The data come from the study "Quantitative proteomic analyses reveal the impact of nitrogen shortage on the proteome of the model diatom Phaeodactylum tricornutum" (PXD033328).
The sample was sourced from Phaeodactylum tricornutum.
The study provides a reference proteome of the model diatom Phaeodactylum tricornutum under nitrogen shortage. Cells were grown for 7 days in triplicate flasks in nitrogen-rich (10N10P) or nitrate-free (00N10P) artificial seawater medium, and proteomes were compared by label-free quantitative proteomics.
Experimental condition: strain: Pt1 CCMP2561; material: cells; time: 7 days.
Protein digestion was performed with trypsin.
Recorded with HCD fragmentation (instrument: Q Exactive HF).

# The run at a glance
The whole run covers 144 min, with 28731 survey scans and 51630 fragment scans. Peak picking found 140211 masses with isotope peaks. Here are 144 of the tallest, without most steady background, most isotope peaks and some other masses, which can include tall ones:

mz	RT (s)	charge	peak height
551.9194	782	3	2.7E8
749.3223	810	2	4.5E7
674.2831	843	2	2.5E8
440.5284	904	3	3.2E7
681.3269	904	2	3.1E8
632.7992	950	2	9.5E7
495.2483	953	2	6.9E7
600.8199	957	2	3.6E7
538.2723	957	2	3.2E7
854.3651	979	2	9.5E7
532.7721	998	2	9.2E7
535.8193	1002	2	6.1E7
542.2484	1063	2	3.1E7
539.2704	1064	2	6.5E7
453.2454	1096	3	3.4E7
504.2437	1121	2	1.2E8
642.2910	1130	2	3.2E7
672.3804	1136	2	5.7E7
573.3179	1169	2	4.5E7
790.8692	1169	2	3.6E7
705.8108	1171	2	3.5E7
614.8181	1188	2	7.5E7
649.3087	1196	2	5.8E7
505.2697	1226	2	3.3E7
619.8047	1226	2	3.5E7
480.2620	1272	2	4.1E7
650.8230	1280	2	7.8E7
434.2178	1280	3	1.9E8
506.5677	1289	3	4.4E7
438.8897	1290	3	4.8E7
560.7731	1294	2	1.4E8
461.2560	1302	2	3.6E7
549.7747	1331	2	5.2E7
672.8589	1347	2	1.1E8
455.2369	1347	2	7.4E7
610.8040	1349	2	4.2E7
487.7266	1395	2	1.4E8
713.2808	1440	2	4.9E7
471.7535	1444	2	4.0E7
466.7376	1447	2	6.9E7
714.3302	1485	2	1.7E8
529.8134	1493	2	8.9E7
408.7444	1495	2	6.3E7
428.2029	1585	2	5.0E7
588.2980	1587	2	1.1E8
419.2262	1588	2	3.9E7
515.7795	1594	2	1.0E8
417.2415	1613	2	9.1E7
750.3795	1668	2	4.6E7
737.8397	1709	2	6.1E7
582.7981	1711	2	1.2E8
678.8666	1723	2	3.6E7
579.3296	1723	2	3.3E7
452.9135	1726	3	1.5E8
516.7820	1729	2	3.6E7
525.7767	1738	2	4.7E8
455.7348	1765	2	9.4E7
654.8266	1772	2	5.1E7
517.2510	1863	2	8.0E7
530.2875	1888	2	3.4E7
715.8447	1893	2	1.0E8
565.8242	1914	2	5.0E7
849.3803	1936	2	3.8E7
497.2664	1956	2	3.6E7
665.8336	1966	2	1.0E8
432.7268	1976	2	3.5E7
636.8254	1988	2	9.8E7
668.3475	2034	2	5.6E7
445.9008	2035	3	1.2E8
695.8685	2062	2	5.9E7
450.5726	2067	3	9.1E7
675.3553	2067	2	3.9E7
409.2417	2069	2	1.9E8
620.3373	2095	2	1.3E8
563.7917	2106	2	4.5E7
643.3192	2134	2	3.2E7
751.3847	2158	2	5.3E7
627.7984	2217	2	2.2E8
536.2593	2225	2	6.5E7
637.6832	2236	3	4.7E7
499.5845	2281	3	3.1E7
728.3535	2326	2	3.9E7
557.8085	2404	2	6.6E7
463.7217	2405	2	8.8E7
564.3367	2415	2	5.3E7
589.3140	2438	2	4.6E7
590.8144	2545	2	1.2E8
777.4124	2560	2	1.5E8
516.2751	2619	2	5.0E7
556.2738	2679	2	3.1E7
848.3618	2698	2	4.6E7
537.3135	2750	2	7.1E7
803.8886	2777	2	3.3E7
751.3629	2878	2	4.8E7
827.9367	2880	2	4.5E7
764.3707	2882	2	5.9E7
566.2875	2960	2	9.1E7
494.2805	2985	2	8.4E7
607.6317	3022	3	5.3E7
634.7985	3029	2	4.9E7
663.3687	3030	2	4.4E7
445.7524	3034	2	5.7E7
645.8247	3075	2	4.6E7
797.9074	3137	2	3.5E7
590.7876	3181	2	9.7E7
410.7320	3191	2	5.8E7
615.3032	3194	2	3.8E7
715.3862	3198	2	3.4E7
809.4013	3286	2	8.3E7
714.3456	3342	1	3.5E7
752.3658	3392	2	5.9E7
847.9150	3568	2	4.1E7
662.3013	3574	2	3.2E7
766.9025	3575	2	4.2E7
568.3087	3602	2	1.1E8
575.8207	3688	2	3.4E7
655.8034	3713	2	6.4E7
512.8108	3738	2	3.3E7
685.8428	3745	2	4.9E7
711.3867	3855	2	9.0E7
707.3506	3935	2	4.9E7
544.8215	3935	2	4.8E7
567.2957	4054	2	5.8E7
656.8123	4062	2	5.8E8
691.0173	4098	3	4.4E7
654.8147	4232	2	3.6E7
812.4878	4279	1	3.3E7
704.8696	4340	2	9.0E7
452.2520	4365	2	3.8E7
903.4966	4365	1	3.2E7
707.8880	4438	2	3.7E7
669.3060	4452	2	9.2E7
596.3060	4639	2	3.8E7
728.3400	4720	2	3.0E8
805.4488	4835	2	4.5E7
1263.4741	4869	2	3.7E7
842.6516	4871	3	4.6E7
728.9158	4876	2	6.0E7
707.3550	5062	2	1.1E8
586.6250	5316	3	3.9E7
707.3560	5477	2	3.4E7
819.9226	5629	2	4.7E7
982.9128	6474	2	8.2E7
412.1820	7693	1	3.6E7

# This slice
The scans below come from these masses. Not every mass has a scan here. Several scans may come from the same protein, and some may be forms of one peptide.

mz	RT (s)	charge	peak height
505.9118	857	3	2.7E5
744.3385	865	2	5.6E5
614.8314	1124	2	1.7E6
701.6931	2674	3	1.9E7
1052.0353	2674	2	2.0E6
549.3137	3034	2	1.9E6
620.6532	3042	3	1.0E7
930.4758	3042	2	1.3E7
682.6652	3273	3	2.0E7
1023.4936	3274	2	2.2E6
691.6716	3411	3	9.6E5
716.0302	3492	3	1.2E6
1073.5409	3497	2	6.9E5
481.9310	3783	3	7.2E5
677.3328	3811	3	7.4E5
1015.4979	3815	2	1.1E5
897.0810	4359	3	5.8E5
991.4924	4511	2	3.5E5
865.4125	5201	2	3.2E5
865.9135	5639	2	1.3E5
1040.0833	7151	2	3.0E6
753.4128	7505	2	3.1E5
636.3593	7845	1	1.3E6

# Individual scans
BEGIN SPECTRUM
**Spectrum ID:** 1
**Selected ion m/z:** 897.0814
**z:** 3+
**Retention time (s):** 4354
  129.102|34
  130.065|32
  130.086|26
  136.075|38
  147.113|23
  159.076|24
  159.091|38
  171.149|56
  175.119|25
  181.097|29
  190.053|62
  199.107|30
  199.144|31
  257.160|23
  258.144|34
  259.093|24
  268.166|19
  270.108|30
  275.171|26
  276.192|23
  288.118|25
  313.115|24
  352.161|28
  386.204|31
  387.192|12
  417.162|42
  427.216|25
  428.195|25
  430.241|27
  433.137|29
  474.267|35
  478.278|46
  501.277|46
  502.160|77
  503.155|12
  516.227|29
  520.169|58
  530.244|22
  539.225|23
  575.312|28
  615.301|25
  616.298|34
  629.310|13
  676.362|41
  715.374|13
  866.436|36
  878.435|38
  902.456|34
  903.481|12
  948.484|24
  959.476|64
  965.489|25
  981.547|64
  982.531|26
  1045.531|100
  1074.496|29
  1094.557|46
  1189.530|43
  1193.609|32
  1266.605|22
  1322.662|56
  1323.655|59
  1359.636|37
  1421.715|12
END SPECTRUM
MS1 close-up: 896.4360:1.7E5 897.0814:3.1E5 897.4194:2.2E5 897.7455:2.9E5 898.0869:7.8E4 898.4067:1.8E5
Assignment: VVSAEEIPDGWM[Oxidation]GLDN[Deamidated]GPETTAQQK
Estimated confidence: high
From: Phosphoglycerate kinase (PGK1, Q9M7P7)
Fragment annotation: 129.10 = y1-H2O, 130.09 = y1-NH3, 147.11 = y1, 159.09 = immonium W, 171.15 = a2, 199.14 = b2, 257.16 = y2-H2O, 258.14 = y2-NH3, 268.17 = b3-H2O, 270.11 = int(PDG), 275.17 = y2, 288.12 = int(SAE), 386.20 = y3-NH3, 417.16 = int(SAEE), 474.27 = y4, 575.31 = y5, 615.30 = b6, 676.36 = y6, 902.46 = y8, 959.48 = y9, 1074.50 = y10, 1189.53 = y11, 1266.61 = b12-CH4SO, 1359.64 = y13

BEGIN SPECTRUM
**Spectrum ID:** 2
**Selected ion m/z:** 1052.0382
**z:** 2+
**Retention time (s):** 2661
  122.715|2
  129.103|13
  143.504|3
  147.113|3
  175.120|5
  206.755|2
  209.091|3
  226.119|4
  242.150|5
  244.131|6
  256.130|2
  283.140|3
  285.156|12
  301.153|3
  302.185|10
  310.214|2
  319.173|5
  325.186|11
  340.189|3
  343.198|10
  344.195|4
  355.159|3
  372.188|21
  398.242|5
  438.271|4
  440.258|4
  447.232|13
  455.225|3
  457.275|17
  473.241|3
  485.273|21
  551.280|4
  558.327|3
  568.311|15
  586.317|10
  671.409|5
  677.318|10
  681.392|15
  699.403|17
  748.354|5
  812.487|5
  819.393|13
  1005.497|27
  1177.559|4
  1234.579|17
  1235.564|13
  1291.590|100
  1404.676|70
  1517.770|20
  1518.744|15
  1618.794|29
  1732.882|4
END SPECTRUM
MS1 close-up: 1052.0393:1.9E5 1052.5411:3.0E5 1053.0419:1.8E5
Assignment: DKGAITIIGGGDSVAATEQSGR
Estimated confidence: high
From: Phosphoglycerate kinase (PGK1, Q9M7P7)
Fragment annotation: 175.12 = y1, 226.12 = b2-H2O, 242.15 = int(GAI), 244.13 = b2, 283.14 = b3-H2O, 285.16 = int(IGGG), 301.15 = b3, 319.17 = y3, 343.20 = int(GAIT), 344.20 = a4, 355.16 = b4-NH3, 372.19 = b4, 447.23 = y4, 457.28 = a5, 485.27 = b5, 558.33 = a6, 568.31 = b6-H2O, 586.32 = b6, 671.41 = a7, 677.32 = y6, 681.39 = b7-H2O, 699.40 = b7, 748.35 = y7, 812.49 = b8, 819.39 = y8, 1005.50 = y10, 1177.56 = y12, 1234.58 = y13, 1291.59 = y14, 1404.68 = y15, 1517.77 = y16, 1618.79 = y17

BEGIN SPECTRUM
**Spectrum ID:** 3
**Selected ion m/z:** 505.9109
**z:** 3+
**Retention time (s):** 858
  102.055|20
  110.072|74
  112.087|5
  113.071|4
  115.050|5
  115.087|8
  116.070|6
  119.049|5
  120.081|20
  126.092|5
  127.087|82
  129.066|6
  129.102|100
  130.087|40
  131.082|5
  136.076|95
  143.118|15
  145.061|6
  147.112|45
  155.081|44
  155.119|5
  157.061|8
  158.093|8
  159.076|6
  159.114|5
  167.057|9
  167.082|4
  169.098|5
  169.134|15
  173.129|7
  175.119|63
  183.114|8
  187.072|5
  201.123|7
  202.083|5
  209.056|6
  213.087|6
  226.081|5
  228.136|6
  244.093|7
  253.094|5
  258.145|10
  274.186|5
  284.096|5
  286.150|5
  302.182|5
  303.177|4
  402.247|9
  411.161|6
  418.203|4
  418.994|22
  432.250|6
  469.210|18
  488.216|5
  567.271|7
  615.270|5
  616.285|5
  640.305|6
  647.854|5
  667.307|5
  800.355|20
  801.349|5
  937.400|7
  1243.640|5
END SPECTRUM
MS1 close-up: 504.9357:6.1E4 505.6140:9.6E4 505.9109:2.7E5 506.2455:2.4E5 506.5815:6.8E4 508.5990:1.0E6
Assignment: GPLDPVHGDTHNEK
Estimated confidence: fairly high
From: ENTH domain-containing protein (PHATRDRAFT_bd1316, B7S413)
Fragment annotation: 102.06 = immonium E, 110.07 = immonium H, 127.09 = a2, 129.10 = y1-H2O, 130.09 = y1-NH3, 147.11 = y1, 155.08 = b2, 258.15 = y2-H2O, 411.16 = int(HGDT), 469.21 = y8^2, 567.27 = y10^2, 800.36 = y7

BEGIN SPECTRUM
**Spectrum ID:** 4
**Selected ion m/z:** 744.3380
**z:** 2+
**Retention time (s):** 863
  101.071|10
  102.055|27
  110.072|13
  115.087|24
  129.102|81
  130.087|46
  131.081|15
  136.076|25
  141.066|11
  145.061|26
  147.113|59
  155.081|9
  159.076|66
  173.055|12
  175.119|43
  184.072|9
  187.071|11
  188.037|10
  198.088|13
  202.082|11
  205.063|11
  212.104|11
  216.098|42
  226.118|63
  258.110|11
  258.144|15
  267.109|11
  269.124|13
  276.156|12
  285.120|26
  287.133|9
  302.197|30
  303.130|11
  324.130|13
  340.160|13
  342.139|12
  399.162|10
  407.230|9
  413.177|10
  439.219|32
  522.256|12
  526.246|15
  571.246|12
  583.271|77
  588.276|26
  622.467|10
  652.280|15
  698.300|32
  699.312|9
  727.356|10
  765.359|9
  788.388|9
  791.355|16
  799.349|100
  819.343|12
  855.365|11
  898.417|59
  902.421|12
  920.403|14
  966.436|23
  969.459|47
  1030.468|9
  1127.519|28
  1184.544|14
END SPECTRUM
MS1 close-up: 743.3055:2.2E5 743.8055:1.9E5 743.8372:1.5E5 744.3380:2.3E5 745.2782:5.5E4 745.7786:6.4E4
Assignment: TGGSGGTAVTDGSYEK as its M+1 isotope
Estimated confidence: high
From: ENTH domain-containing protein (PHATRDRAFT_bd1316, B7S413)
Fragment annotation: 102.06 = immonium E, 129.10 = y1-H2O, 130.09 = y1-NH3, 131.08 = a2, 136.08 = immonium Y, 141.07 = b2-H2O, 145.06 = int(GS), 147.11 = y1, 159.08 = b2, 173.06 = int(DG), 184.07 = int(GGS-H2O), 198.09 = b3-H2O, 202.08 = int(GGS), 216.10 = b3, 258.14 = y2-H2O, 276.16 = y2, 285.12 = b4-H2O, 287.13 = int(GGTA), 303.13 = b4, 342.14 = b5-H2O, 399.16 = b6-H2O, 439.22 = y3, 526.25 = y4, 571.25 = b8-H2O, 583.27 = y5, 698.30 = y6, 799.35 = y7, 898.42 = y8, 969.46 = y9, 1127.52 = y11, 1184.54 = y12

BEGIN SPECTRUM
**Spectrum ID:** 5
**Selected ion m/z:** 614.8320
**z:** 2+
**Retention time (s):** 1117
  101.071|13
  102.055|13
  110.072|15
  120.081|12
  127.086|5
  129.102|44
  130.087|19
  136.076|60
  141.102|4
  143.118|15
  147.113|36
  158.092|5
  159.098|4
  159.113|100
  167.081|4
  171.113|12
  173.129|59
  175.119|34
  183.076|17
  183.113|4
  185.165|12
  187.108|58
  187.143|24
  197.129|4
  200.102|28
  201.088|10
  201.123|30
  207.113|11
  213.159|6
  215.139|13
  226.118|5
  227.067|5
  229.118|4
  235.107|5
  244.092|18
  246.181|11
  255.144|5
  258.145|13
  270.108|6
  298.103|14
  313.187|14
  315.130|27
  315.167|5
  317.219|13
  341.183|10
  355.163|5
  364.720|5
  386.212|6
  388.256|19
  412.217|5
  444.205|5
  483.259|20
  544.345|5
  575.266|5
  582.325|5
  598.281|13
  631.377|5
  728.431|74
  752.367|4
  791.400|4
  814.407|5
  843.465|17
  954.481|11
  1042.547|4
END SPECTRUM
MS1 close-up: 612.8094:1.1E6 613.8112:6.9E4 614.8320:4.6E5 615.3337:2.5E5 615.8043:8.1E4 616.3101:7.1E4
Assignment: SVAQDPSGVAAVK
Estimated confidence: high
From: ENTH domain-containing protein (PHATRDRAFT_bd1316, B7S413)
Fragment annotation: 101.07 = immonium Q, 129.10 = y1-H2O, 130.09 = y1-NH3, 147.11 = y1, 159.11 = a2, 187.11 = b2, 246.18 = y2, 258.15 = b3, 315.13 = int(AQD), 315.17 = int(SGVA), 317.22 = y3, 341.18 = int(PSGV), 364.72 = y8^2, 388.26 = y4, 412.22 = int(PSGVA), 483.26 = int(PSGVAA), 544.35 = y6, 598.28 = b6, 631.38 = y7, 728.43 = y8, 843.47 = y9, 954.48 = y10-NH3, 1042.55 = y11

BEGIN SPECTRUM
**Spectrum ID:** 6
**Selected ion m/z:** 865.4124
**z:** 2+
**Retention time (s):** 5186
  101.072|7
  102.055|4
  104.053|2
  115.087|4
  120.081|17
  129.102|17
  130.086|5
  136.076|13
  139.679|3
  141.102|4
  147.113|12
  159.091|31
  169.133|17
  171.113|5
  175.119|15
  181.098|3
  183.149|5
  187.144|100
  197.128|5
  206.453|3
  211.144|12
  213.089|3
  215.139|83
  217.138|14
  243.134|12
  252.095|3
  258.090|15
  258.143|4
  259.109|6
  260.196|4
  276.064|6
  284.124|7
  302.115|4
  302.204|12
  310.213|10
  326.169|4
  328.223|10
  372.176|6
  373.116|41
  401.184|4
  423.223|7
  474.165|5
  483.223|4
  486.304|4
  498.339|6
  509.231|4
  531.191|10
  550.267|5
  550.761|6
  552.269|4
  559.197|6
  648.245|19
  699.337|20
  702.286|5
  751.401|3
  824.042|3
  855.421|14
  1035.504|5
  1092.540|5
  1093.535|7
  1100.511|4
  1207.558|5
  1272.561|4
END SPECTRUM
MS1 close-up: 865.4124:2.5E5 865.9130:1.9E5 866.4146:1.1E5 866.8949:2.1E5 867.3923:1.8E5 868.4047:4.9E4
Assignment: TIIM[Oxidation]N[Deamidated]GPMGVFEFEK
Estimated confidence: fairly high
From: Phosphoglycerate kinase (PGK1, Q9M7P7)
Fragment annotation: 102.06 = immonium E, 104.05 = immonium M, 120.08 = immonium F, 129.10 = y1-H2O, 130.09 = y1-NH3, 147.11 = y1, 187.14 = a2, 197.13 = b2-H2O, 215.14 = b2, 258.14 = y2-H2O, 310.21 = b3-H2O, 328.22 = b3, 423.22 = y3, 552.27 = y4, 699.34 = y5, 855.42 = y7

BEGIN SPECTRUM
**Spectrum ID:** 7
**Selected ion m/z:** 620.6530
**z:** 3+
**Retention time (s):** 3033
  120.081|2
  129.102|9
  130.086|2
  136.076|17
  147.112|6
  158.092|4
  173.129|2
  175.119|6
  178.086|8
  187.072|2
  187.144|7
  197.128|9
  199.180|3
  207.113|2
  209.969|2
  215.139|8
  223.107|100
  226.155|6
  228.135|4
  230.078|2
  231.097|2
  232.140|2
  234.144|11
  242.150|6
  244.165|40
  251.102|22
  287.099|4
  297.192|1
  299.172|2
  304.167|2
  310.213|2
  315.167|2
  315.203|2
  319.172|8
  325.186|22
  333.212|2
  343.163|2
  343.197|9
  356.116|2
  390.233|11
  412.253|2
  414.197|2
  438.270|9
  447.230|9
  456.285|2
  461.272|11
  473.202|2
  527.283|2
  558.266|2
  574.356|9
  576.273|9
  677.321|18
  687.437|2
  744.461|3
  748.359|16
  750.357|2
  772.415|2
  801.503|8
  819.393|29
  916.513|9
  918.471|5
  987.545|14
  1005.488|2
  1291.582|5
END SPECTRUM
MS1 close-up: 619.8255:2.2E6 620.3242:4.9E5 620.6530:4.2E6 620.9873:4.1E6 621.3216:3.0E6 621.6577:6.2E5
Compared with scan 2, the neutral mass is about 243.12 Da lighter. Recurring here: scan 2's y1, y3, y4, y6, y7, y8, y10 and y14. Shifted by that mass: scan 2's b5 to 242.15 (b3 here), b6 to 343.20 (b4 here), b7 to 456.29 (b5 here).
Assignment: GAITIIGGGDSVAATEQSGR
Estimated confidence: high
From: Phosphoglycerate kinase (PGK1, Q9M7P7)
Fragment annotation: 158.09 = y1-NH3, 175.12 = y1, 228.14 = int(IGG), 230.08 = int(GGD), 232.14 = y2, 242.15 = b3, 287.10 = int(GGGD), 315.20 = a4, 319.17 = y3, 325.19 = b4-H2O, 343.20 = b4, 438.27 = b5-H2O, 447.23 = y4, 456.29 = b5, 558.27 = y5-H2O, 576.27 = y5, 677.32 = y6, 748.36 = y7, 819.39 = y8, 918.47 = y9, 1005.49 = y10, 1291.58 = y14
Likely co-fragmented peptide: SYADGGLLAGVSK, charge 2, m/z 619.32; its peaks: 147.11 = y1, 234.14 = y2, 251.10 = b2, 333.21 = y3, 390.23 = y4, 461.27 = y5, 574.36 = y6, 687.44 = y7, 744.46 = y8, 916.51 = y10, 987.55 = y11

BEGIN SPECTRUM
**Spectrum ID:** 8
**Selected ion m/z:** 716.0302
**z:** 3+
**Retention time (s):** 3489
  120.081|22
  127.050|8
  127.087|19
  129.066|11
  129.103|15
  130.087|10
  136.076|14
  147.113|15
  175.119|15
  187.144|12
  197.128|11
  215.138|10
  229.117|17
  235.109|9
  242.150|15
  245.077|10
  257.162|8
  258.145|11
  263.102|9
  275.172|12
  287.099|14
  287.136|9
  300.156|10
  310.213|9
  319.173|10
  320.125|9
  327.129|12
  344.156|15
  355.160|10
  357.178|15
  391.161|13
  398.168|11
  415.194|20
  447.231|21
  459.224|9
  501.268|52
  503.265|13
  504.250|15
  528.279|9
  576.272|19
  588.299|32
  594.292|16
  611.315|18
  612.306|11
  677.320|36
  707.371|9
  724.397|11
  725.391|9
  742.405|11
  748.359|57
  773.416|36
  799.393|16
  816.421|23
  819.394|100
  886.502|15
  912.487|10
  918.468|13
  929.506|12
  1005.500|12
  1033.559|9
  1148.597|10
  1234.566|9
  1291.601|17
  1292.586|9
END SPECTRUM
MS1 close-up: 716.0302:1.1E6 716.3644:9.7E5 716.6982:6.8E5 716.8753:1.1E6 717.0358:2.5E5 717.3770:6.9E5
Relative to scan 2, the neutral mass is about 43.01 Da heavier. Shared peaks include that scan's y3, y4, y6, y7, y8, y10, y13 and y14. Shifted by that mass: that scan's b2 to 287.14, b3 to 344.16, b4 to 415.19, b5 to 528.28, b7 to 742.41.
Assignment: DK[Carbamyl]GAITIIGGGDSVAATEQSGR
Estimated confidence: fairly high
From: Phosphoglycerate kinase (PGK1, Q9M7P7)
Fragment annotation: 129.07 = int(GA), 175.12 = y1, 187.14 = int(IT-CO), 197.13 = int(IT-H2O), 215.14 = int(IT), 242.15 = int(GAI), 258.15 = int(SVA), 287.10 = int(GGGD), 287.14 = b2, 319.17 = y3, 327.13 = b3-NH3, 344.16 = b3, 398.17 = b4-NH3, 415.19 = b4, 447.23 = y4, 528.28 = b5, 576.27 = y5, 611.32 = b6-H2O, 612.31 = b6-NH3, 677.32 = y6, 724.40 = b7-H2O, 725.39 = b7-NH3, 742.41 = b7, 748.36 = y7, 819.39 = y8, 918.47 = y9, 1005.50 = y10, 1234.57 = y13, 1291.60 = y14

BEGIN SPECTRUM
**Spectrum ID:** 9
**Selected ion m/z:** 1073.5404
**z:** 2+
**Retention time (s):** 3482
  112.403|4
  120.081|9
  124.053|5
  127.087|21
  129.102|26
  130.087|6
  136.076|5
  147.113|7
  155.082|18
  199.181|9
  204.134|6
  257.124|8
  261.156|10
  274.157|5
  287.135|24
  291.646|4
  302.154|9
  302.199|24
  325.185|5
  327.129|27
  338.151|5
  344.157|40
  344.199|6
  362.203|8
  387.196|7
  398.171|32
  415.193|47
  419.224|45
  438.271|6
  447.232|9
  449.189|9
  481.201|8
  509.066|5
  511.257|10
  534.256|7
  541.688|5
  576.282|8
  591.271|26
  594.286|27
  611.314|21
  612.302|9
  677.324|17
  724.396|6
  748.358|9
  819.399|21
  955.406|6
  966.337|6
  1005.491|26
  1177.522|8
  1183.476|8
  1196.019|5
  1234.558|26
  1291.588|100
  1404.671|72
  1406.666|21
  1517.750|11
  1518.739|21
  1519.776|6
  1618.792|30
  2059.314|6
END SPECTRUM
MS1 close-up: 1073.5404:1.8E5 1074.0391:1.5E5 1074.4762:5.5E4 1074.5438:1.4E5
Same neutral mass as scan 8, at another charge and at about the same time. Recurring here: scan 8's y4, y5, y6, y7, y8, y10, y13 and y14.
Assignment: DK[Carbamyl]GAITIIGGGDSVAATEQSGR
Estimated confidence: fairly high
From: Phosphoglycerate kinase (PGK1, Q9M7P7)
Fragment annotation: 287.14 = b2, 327.13 = b3-NH3, 344.16 = b3, 387.20 = a4, 398.17 = b4-NH3, 415.19 = b4, 447.23 = y4, 511.26 = b5-NH3, 576.28 = y5, 611.31 = b6-H2O, 612.30 = b6-NH3, 677.32 = y6, 724.40 = b7-H2O, 748.36 = y7, 819.40 = y8, 1005.49 = y10, 1177.52 = y12, 1234.56 = y13, 1291.59 = y14, 1404.67 = y15, 1517.75 = y16, 1618.79 = y17

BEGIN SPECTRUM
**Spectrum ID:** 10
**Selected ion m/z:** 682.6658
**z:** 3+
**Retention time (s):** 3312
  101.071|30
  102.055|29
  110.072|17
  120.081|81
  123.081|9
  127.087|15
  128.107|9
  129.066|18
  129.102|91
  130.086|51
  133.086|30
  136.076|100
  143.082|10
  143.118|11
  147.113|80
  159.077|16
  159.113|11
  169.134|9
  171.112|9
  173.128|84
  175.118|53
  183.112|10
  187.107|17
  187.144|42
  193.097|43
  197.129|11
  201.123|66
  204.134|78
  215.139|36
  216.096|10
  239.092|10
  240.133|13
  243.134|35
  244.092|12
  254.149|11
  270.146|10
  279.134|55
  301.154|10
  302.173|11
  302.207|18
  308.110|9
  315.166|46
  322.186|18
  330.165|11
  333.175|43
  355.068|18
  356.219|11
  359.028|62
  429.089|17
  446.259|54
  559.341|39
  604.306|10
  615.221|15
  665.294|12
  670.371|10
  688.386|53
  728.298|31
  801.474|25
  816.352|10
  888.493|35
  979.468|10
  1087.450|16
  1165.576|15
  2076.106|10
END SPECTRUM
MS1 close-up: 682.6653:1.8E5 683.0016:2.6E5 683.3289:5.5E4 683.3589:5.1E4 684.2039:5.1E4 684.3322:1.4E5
Assignment: AGDM[Oxidation]SHISTGGGASLELLEGK
Estimated confidence: high
From: Phosphoglycerate kinase (PGK1, Q9M7P7)
Fragment annotation: 101.07 = a2, 102.06 = immonium E, 110.07 = immonium H, 129.07 = b2, 129.10 = y1-H2O, 130.09 = y1-NH3, 147.11 = y1, 187.11 = y2-NH3, 204.13 = y2, 216.10 = a3, 244.09 = b3, 308.11 = b6^2, 315.17 = y3-H2O, 330.17 = int(SLE), 333.18 = y3, 356.22 = int(LEL), 446.26 = y4, 559.34 = y5, 615.22 = b6, 670.37 = y6-H2O, 688.39 = y6, 728.30 = b7, 801.47 = y7, 888.49 = y8, 979.47 = y20-NH3^2, 1087.45 = b12

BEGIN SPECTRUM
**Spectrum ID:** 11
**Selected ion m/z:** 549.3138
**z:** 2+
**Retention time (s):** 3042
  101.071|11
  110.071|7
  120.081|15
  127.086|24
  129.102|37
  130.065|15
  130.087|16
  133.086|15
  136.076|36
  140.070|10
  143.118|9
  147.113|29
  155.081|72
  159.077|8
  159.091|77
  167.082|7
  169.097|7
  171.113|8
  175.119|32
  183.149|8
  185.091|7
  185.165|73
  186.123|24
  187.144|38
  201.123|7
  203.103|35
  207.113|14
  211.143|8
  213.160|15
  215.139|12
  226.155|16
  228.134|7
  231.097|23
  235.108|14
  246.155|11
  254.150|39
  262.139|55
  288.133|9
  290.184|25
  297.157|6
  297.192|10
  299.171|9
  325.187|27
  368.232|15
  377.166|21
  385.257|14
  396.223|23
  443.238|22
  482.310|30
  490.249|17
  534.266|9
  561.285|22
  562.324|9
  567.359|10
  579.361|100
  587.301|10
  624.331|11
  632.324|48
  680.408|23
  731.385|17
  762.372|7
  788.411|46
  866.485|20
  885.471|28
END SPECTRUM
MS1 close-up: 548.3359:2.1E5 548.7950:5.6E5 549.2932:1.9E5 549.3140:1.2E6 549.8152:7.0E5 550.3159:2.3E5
Assignment: VLPGVAALN[Deamidated]DK
Estimated confidence: high
From: Phosphoglycerate kinase (PGK1, Q9M7P7)
Fragment annotation: 129.10 = y1-H2O, 130.09 = y1-NH3, 147.11 = y1, 185.17 = a2, 213.16 = b2, 228.13 = int(GVA), 254.15 = int(PGV), 262.14 = y2, 299.17 = int(GVAA), 325.19 = int(PGVA), 377.17 = y3, 396.22 = int(PGVAA), 443.24 = y9^2, 490.25 = y4, 561.29 = y5, 632.32 = y6, 731.39 = y7, 788.41 = y8, 885.47 = y9

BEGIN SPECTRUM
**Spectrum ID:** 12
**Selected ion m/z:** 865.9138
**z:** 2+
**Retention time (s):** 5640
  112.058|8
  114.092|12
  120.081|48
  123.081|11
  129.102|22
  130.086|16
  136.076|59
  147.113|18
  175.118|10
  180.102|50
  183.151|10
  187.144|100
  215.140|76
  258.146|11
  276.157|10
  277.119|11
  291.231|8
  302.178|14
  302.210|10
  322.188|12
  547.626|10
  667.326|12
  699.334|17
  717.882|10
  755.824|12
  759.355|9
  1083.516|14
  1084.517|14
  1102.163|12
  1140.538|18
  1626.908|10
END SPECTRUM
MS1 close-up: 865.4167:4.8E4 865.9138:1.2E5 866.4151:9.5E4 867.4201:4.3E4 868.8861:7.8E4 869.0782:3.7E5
Assignment: TIIM[Oxidation]N[Deamidated]GPMGVFEFEK as its M+1 isotope
Estimated confidence: fairly high
From: Phosphoglycerate kinase (PGK1, Q9M7P7)
Fragment annotation: 120.08 = immonium F, 129.10 = y1-H2O, 130.09 = y1-NH3, 147.11 = y1, 187.14 = a2, 215.14 = b2, 258.15 = y2-H2O, 276.16 = y2, 277.12 = int(FE), 699.33 = y5, 1083.52 = y9, 1084.52 = y9 M+1, 1140.54 = y10

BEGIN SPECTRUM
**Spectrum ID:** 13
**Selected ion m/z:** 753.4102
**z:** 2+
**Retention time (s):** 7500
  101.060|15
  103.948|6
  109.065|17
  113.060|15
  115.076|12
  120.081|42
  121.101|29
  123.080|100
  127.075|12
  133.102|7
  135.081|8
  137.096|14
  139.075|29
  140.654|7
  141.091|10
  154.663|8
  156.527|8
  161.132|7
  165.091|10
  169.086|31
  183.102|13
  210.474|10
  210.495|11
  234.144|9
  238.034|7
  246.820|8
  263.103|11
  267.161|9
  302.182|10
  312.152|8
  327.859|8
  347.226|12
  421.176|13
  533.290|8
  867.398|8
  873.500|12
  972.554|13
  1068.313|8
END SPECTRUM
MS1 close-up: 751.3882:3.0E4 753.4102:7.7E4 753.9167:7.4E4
Assignment: GTFDLVNILADLSK
Estimated confidence: fairly high
From: Phosphoglycerate kinase (PGK1, Q9M7P7)
Fragment annotation: 120.08 = immonium F, 234.14 = y2, 347.23 = y3, 421.18 = b4, 533.29 = y5, 873.50 = y8, 972.55 = y9

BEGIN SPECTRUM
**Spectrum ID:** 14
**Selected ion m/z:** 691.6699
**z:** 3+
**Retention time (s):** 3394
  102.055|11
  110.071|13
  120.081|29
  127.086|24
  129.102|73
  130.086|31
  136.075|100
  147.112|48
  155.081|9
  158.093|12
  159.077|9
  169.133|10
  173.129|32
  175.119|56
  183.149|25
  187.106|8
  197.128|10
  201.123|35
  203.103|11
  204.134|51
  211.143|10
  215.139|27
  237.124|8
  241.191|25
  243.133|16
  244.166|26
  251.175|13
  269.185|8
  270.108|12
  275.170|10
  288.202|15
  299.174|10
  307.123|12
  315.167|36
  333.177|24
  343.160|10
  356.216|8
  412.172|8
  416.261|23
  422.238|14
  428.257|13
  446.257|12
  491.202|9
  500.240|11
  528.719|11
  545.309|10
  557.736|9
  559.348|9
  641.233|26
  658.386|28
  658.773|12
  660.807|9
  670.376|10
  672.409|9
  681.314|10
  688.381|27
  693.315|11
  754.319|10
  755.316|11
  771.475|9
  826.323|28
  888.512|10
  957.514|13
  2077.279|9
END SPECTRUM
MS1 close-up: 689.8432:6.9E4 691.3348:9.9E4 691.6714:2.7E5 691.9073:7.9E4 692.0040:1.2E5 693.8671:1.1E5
Assignment: [Carbamyl]-AGDMSHISTGGGASLELLEGK
Estimated confidence: very low
From: Phosphoglycerate kinase (PGK1, Q9M7P7), if the peptide is right
Fragment annotation: 102.06 = immonium E, 110.07 = immonium H, 129.10 = y1-H2O, 130.09 = y1-NH3, 147.11 = y1, 187.11 = y2-NH3, 204.13 = y2, 315.17 = y3-H2O, 333.18 = y3, 356.22 = int(LEL), 428.26 = y4-H2O, 446.26 = y4, 557.74 = b12^2, 559.35 = y5, 670.38 = y6-H2O, 688.38 = y6, 693.32 = b15^2, 755.32 = b7, 888.51 = y8

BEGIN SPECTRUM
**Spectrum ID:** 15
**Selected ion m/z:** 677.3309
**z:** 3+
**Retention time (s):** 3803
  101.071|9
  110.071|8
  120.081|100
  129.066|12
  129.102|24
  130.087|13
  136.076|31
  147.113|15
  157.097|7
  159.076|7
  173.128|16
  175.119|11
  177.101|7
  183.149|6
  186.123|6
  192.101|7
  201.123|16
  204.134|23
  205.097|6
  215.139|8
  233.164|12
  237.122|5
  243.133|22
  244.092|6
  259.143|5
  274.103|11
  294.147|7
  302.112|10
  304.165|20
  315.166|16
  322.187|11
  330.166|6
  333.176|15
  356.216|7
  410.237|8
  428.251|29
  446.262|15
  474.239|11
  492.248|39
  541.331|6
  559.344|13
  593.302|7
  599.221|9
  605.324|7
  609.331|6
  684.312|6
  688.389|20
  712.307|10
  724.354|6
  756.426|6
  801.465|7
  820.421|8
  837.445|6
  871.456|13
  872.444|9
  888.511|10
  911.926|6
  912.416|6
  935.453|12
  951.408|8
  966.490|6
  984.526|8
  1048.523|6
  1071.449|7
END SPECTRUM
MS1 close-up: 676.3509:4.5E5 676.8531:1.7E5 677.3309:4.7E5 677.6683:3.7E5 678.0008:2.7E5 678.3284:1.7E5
Relative to scan 10, this peptide measures about 16.00 Da lighter. The peaks in common include scan 10's y1, y2, y3, y4, y5, y6, y7 and y8. Shifted by that mass: that scan's b6 to 599.22, b7 to 712.31, b12 to 1071.45.
Assignment: AGDMSHISTGGGASLELLEGK
Estimated confidence: high
From: Phosphoglycerate kinase (PGK1, Q9M7P7)
Fragment annotation: 101.07 = a2, 110.07 = immonium H, 129.07 = b2, 129.10 = y1-H2O, 130.09 = y1-NH3, 147.11 = y1, 186.12 = y2-H2O, 204.13 = y2, 244.09 = b3, 315.17 = y3-H2O, 330.17 = int(SLE), 333.18 = y3, 356.22 = int(LEL), 428.25 = y4-H2O, 446.26 = y4, 541.33 = y5-H2O, 559.34 = y5, 599.22 = b6, 684.31 = a7, 688.39 = y6, 712.31 = b7, 801.47 = y7, 888.51 = y8, 1071.45 = b12

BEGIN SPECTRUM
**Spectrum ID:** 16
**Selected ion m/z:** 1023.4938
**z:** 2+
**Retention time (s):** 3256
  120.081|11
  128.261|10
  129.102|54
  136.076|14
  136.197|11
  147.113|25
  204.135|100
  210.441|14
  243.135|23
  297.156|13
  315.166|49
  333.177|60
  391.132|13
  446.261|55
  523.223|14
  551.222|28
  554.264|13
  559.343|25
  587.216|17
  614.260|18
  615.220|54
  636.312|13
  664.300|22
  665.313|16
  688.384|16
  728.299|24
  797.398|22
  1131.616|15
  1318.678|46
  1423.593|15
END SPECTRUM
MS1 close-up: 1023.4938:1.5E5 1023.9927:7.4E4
The same neutral mass as scan 10, at another charge. The peaks in common include that scan's b6, b7, y1, y2, y3, y4, y5 and y6.
Assignment: AGDM[Oxidation]SHISTGGGASLELLEGK
Estimated confidence: fairly high
From: Phosphoglycerate kinase (PGK1, Q9M7P7)
Fragment annotation: 129.10 = y1-H2O, 147.11 = y1, 204.14 = y2, 243.14 = int(LE), 315.17 = y3-H2O, 333.18 = y3, 391.13 = b4, 446.26 = y4, 551.22 = b6-CH4SO, 559.34 = y5, 614.26 = b14-H2O^2, 615.22 = b6, 664.30 = b7-CH4SO, 688.38 = y6, 728.30 = b7, 1318.68 = y14

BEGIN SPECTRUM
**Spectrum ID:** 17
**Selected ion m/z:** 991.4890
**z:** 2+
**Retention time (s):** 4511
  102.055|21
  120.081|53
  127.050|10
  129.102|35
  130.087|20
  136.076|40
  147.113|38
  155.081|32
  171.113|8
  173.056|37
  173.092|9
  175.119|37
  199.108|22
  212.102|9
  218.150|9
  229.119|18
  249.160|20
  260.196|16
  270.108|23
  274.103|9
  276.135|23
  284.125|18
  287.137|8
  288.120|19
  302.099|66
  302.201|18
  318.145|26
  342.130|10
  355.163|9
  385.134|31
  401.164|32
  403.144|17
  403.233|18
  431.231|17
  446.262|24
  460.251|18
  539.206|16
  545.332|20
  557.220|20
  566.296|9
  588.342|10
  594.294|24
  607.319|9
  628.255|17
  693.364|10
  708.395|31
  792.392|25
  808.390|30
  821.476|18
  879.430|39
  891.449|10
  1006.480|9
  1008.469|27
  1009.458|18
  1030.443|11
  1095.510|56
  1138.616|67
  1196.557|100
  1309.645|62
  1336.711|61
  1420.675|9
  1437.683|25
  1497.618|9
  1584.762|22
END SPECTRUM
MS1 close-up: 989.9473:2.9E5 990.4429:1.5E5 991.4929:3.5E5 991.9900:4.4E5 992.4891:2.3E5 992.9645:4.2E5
Assignment: ATEGTDAPTPGYLYVDLAK
Estimated confidence: high
From: ENTH domain-containing protein (PHATRDRAFT_bd1316, B7S413)
Fragment annotation: 102.06 = immonium E, 129.10 = y1-H2O, 130.09 = y1-NH3, 136.08 = immonium Y, 147.11 = y1, 155.08 = b2-H2O, 173.09 = b2, 218.15 = y2, 270.11 = int(TEG-H2O), 274.10 = int(GTD), 284.13 = b3-H2O, 288.12 = int(TEG), 318.15 = int(PGY), 403.14 = int(EGTD), 431.23 = int(PGYL), 446.26 = y4, 545.33 = y5, 557.22 = b6-H2O, 594.29 = int(PGYLY), 628.26 = b7-H2O, 693.36 = int(PGYLYV), 708.40 = y6, 821.48 = y7, 1138.62 = y10, 1336.71 = y12

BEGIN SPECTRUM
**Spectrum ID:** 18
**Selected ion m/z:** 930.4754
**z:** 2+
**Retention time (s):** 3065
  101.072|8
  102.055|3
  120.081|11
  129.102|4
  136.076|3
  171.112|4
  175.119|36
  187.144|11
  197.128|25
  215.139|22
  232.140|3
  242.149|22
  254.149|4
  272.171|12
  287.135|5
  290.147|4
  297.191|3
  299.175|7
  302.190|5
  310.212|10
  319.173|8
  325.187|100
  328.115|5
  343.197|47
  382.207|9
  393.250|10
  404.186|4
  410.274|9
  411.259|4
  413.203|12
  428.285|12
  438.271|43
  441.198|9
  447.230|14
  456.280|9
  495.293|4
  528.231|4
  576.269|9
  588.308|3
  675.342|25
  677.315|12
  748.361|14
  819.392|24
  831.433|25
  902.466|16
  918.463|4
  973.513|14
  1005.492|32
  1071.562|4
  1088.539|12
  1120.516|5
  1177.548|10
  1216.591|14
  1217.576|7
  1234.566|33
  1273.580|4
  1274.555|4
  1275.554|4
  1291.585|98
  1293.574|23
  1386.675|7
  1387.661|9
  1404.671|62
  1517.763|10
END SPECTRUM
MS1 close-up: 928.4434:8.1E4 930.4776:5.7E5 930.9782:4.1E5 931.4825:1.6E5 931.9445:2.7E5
The same neutral mass as scan 7, in a different charge state. Recurring here: that scan's y4, y5, y6, y7, y8, y9, y10 and y14.
Assignment: GAITIIGGGDSVAATEQSGR
Estimated confidence: high
From: Phosphoglycerate kinase (PGK1, Q9M7P7)
Fragment annotation: 101.07 = a2, 102.06 = immonium E, 171.11 = int(IG), 175.12 = y1, 187.14 = int(IT-CO), 197.13 = int(IT-H2O), 215.14 = int(IT), 232.14 = y2, 242.15 = b3, 319.17 = y3, 325.19 = b4-H2O, 343.20 = b4, 428.29 = a5, 438.27 = b5-H2O, 447.23 = y4, 456.28 = b5, 576.27 = y5, 677.32 = y6, 748.36 = y7, 819.39 = y8, 918.46 = y9, 1005.49 = y10, 1120.52 = y11, 1177.55 = y12, 1234.57 = y13, 1273.58 = y14-H2O, 1274.56 = y14-NH3, 1275.55 = y14-NH3 M+1, 1291.59 = y14, 1386.68 = y15-H2O, 1387.66 = y15-NH3, 1404.67 = y15, 1517.76 = y16

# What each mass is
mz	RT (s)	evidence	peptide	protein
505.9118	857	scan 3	GPLDPVHGDTHNEK	ENTH domain-containing protein (B7S413)
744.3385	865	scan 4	TGGSGGTAVTDGSYEK as its M+1 isotope	ENTH domain-containing protein (B7S413)
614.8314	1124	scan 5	SVAQDPSGVAAVK	ENTH domain-containing protein (B7S413)
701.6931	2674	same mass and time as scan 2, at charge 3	DKGAITIIGGGDSVAATEQSGR	PGK1
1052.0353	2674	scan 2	DKGAITIIGGGDSVAATEQSGR	PGK1
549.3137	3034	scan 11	VLPGVAALN[Deamidated]DK	PGK1
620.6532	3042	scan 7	GAITIIGGGDSVAATEQSGR	PGK1
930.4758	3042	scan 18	GAITIIGGGDSVAATEQSGR	PGK1
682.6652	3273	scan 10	AGDM[Oxidation]SHISTGGGASLELLEGK	PGK1
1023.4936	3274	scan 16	AGDM[Oxidation]SHISTGGGASLELLEGK	PGK1
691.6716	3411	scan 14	[Carbamyl]-AGDMSHISTGGGASLELLEGK (only a guess)	PGK1, if the peptide is right
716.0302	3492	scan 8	DK[Carbamyl]GAITIIGGGDSVAATEQSGR	PGK1
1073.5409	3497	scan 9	DK[Carbamyl]GAITIIGGGDSVAATEQSGR	PGK1
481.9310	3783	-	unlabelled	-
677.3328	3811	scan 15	AGDMSHISTGGGASLELLEGK	PGK1
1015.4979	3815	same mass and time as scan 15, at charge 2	AGDMSHISTGGGASLELLEGK	PGK1
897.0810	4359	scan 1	VVSAEEIPDGWM[Oxidation]GLDN[Deamidated]GPETTAQQK	PGK1
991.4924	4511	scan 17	ATEGTDAPTPGYLYVDLAK	ENTH domain-containing protein (B7S413)
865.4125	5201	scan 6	TIIM[Oxidation]N[Deamidated]GPMGVFEFEK	PGK1
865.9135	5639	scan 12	TIIM[Oxidation]N[Deamidated]GPMGVFEFEK as its M+1 isotope	PGK1
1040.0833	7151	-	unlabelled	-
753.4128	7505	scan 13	GTFDLVNILADLSK	PGK1
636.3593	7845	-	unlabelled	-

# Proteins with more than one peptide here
- Scans 1, 2, 6, 7, 8, 9, 10, 11, 12, 13, 15, 16 and 18: 7 peptides of Phosphoglycerate kinase (PGK1, Q9M7P7). These scans cover residues 324-348, 356-370 and 374-441 of its 441 residues. Scan 14 may belong here too.
- Scans 3, 4, 5 and 17: 4 peptides of ENTH domain-containing protein (PHATRDRAFT_bd1316, B7S413). These scans cover residues 9-27, 78-90, 97-110 and 362-377 of its 740 residues.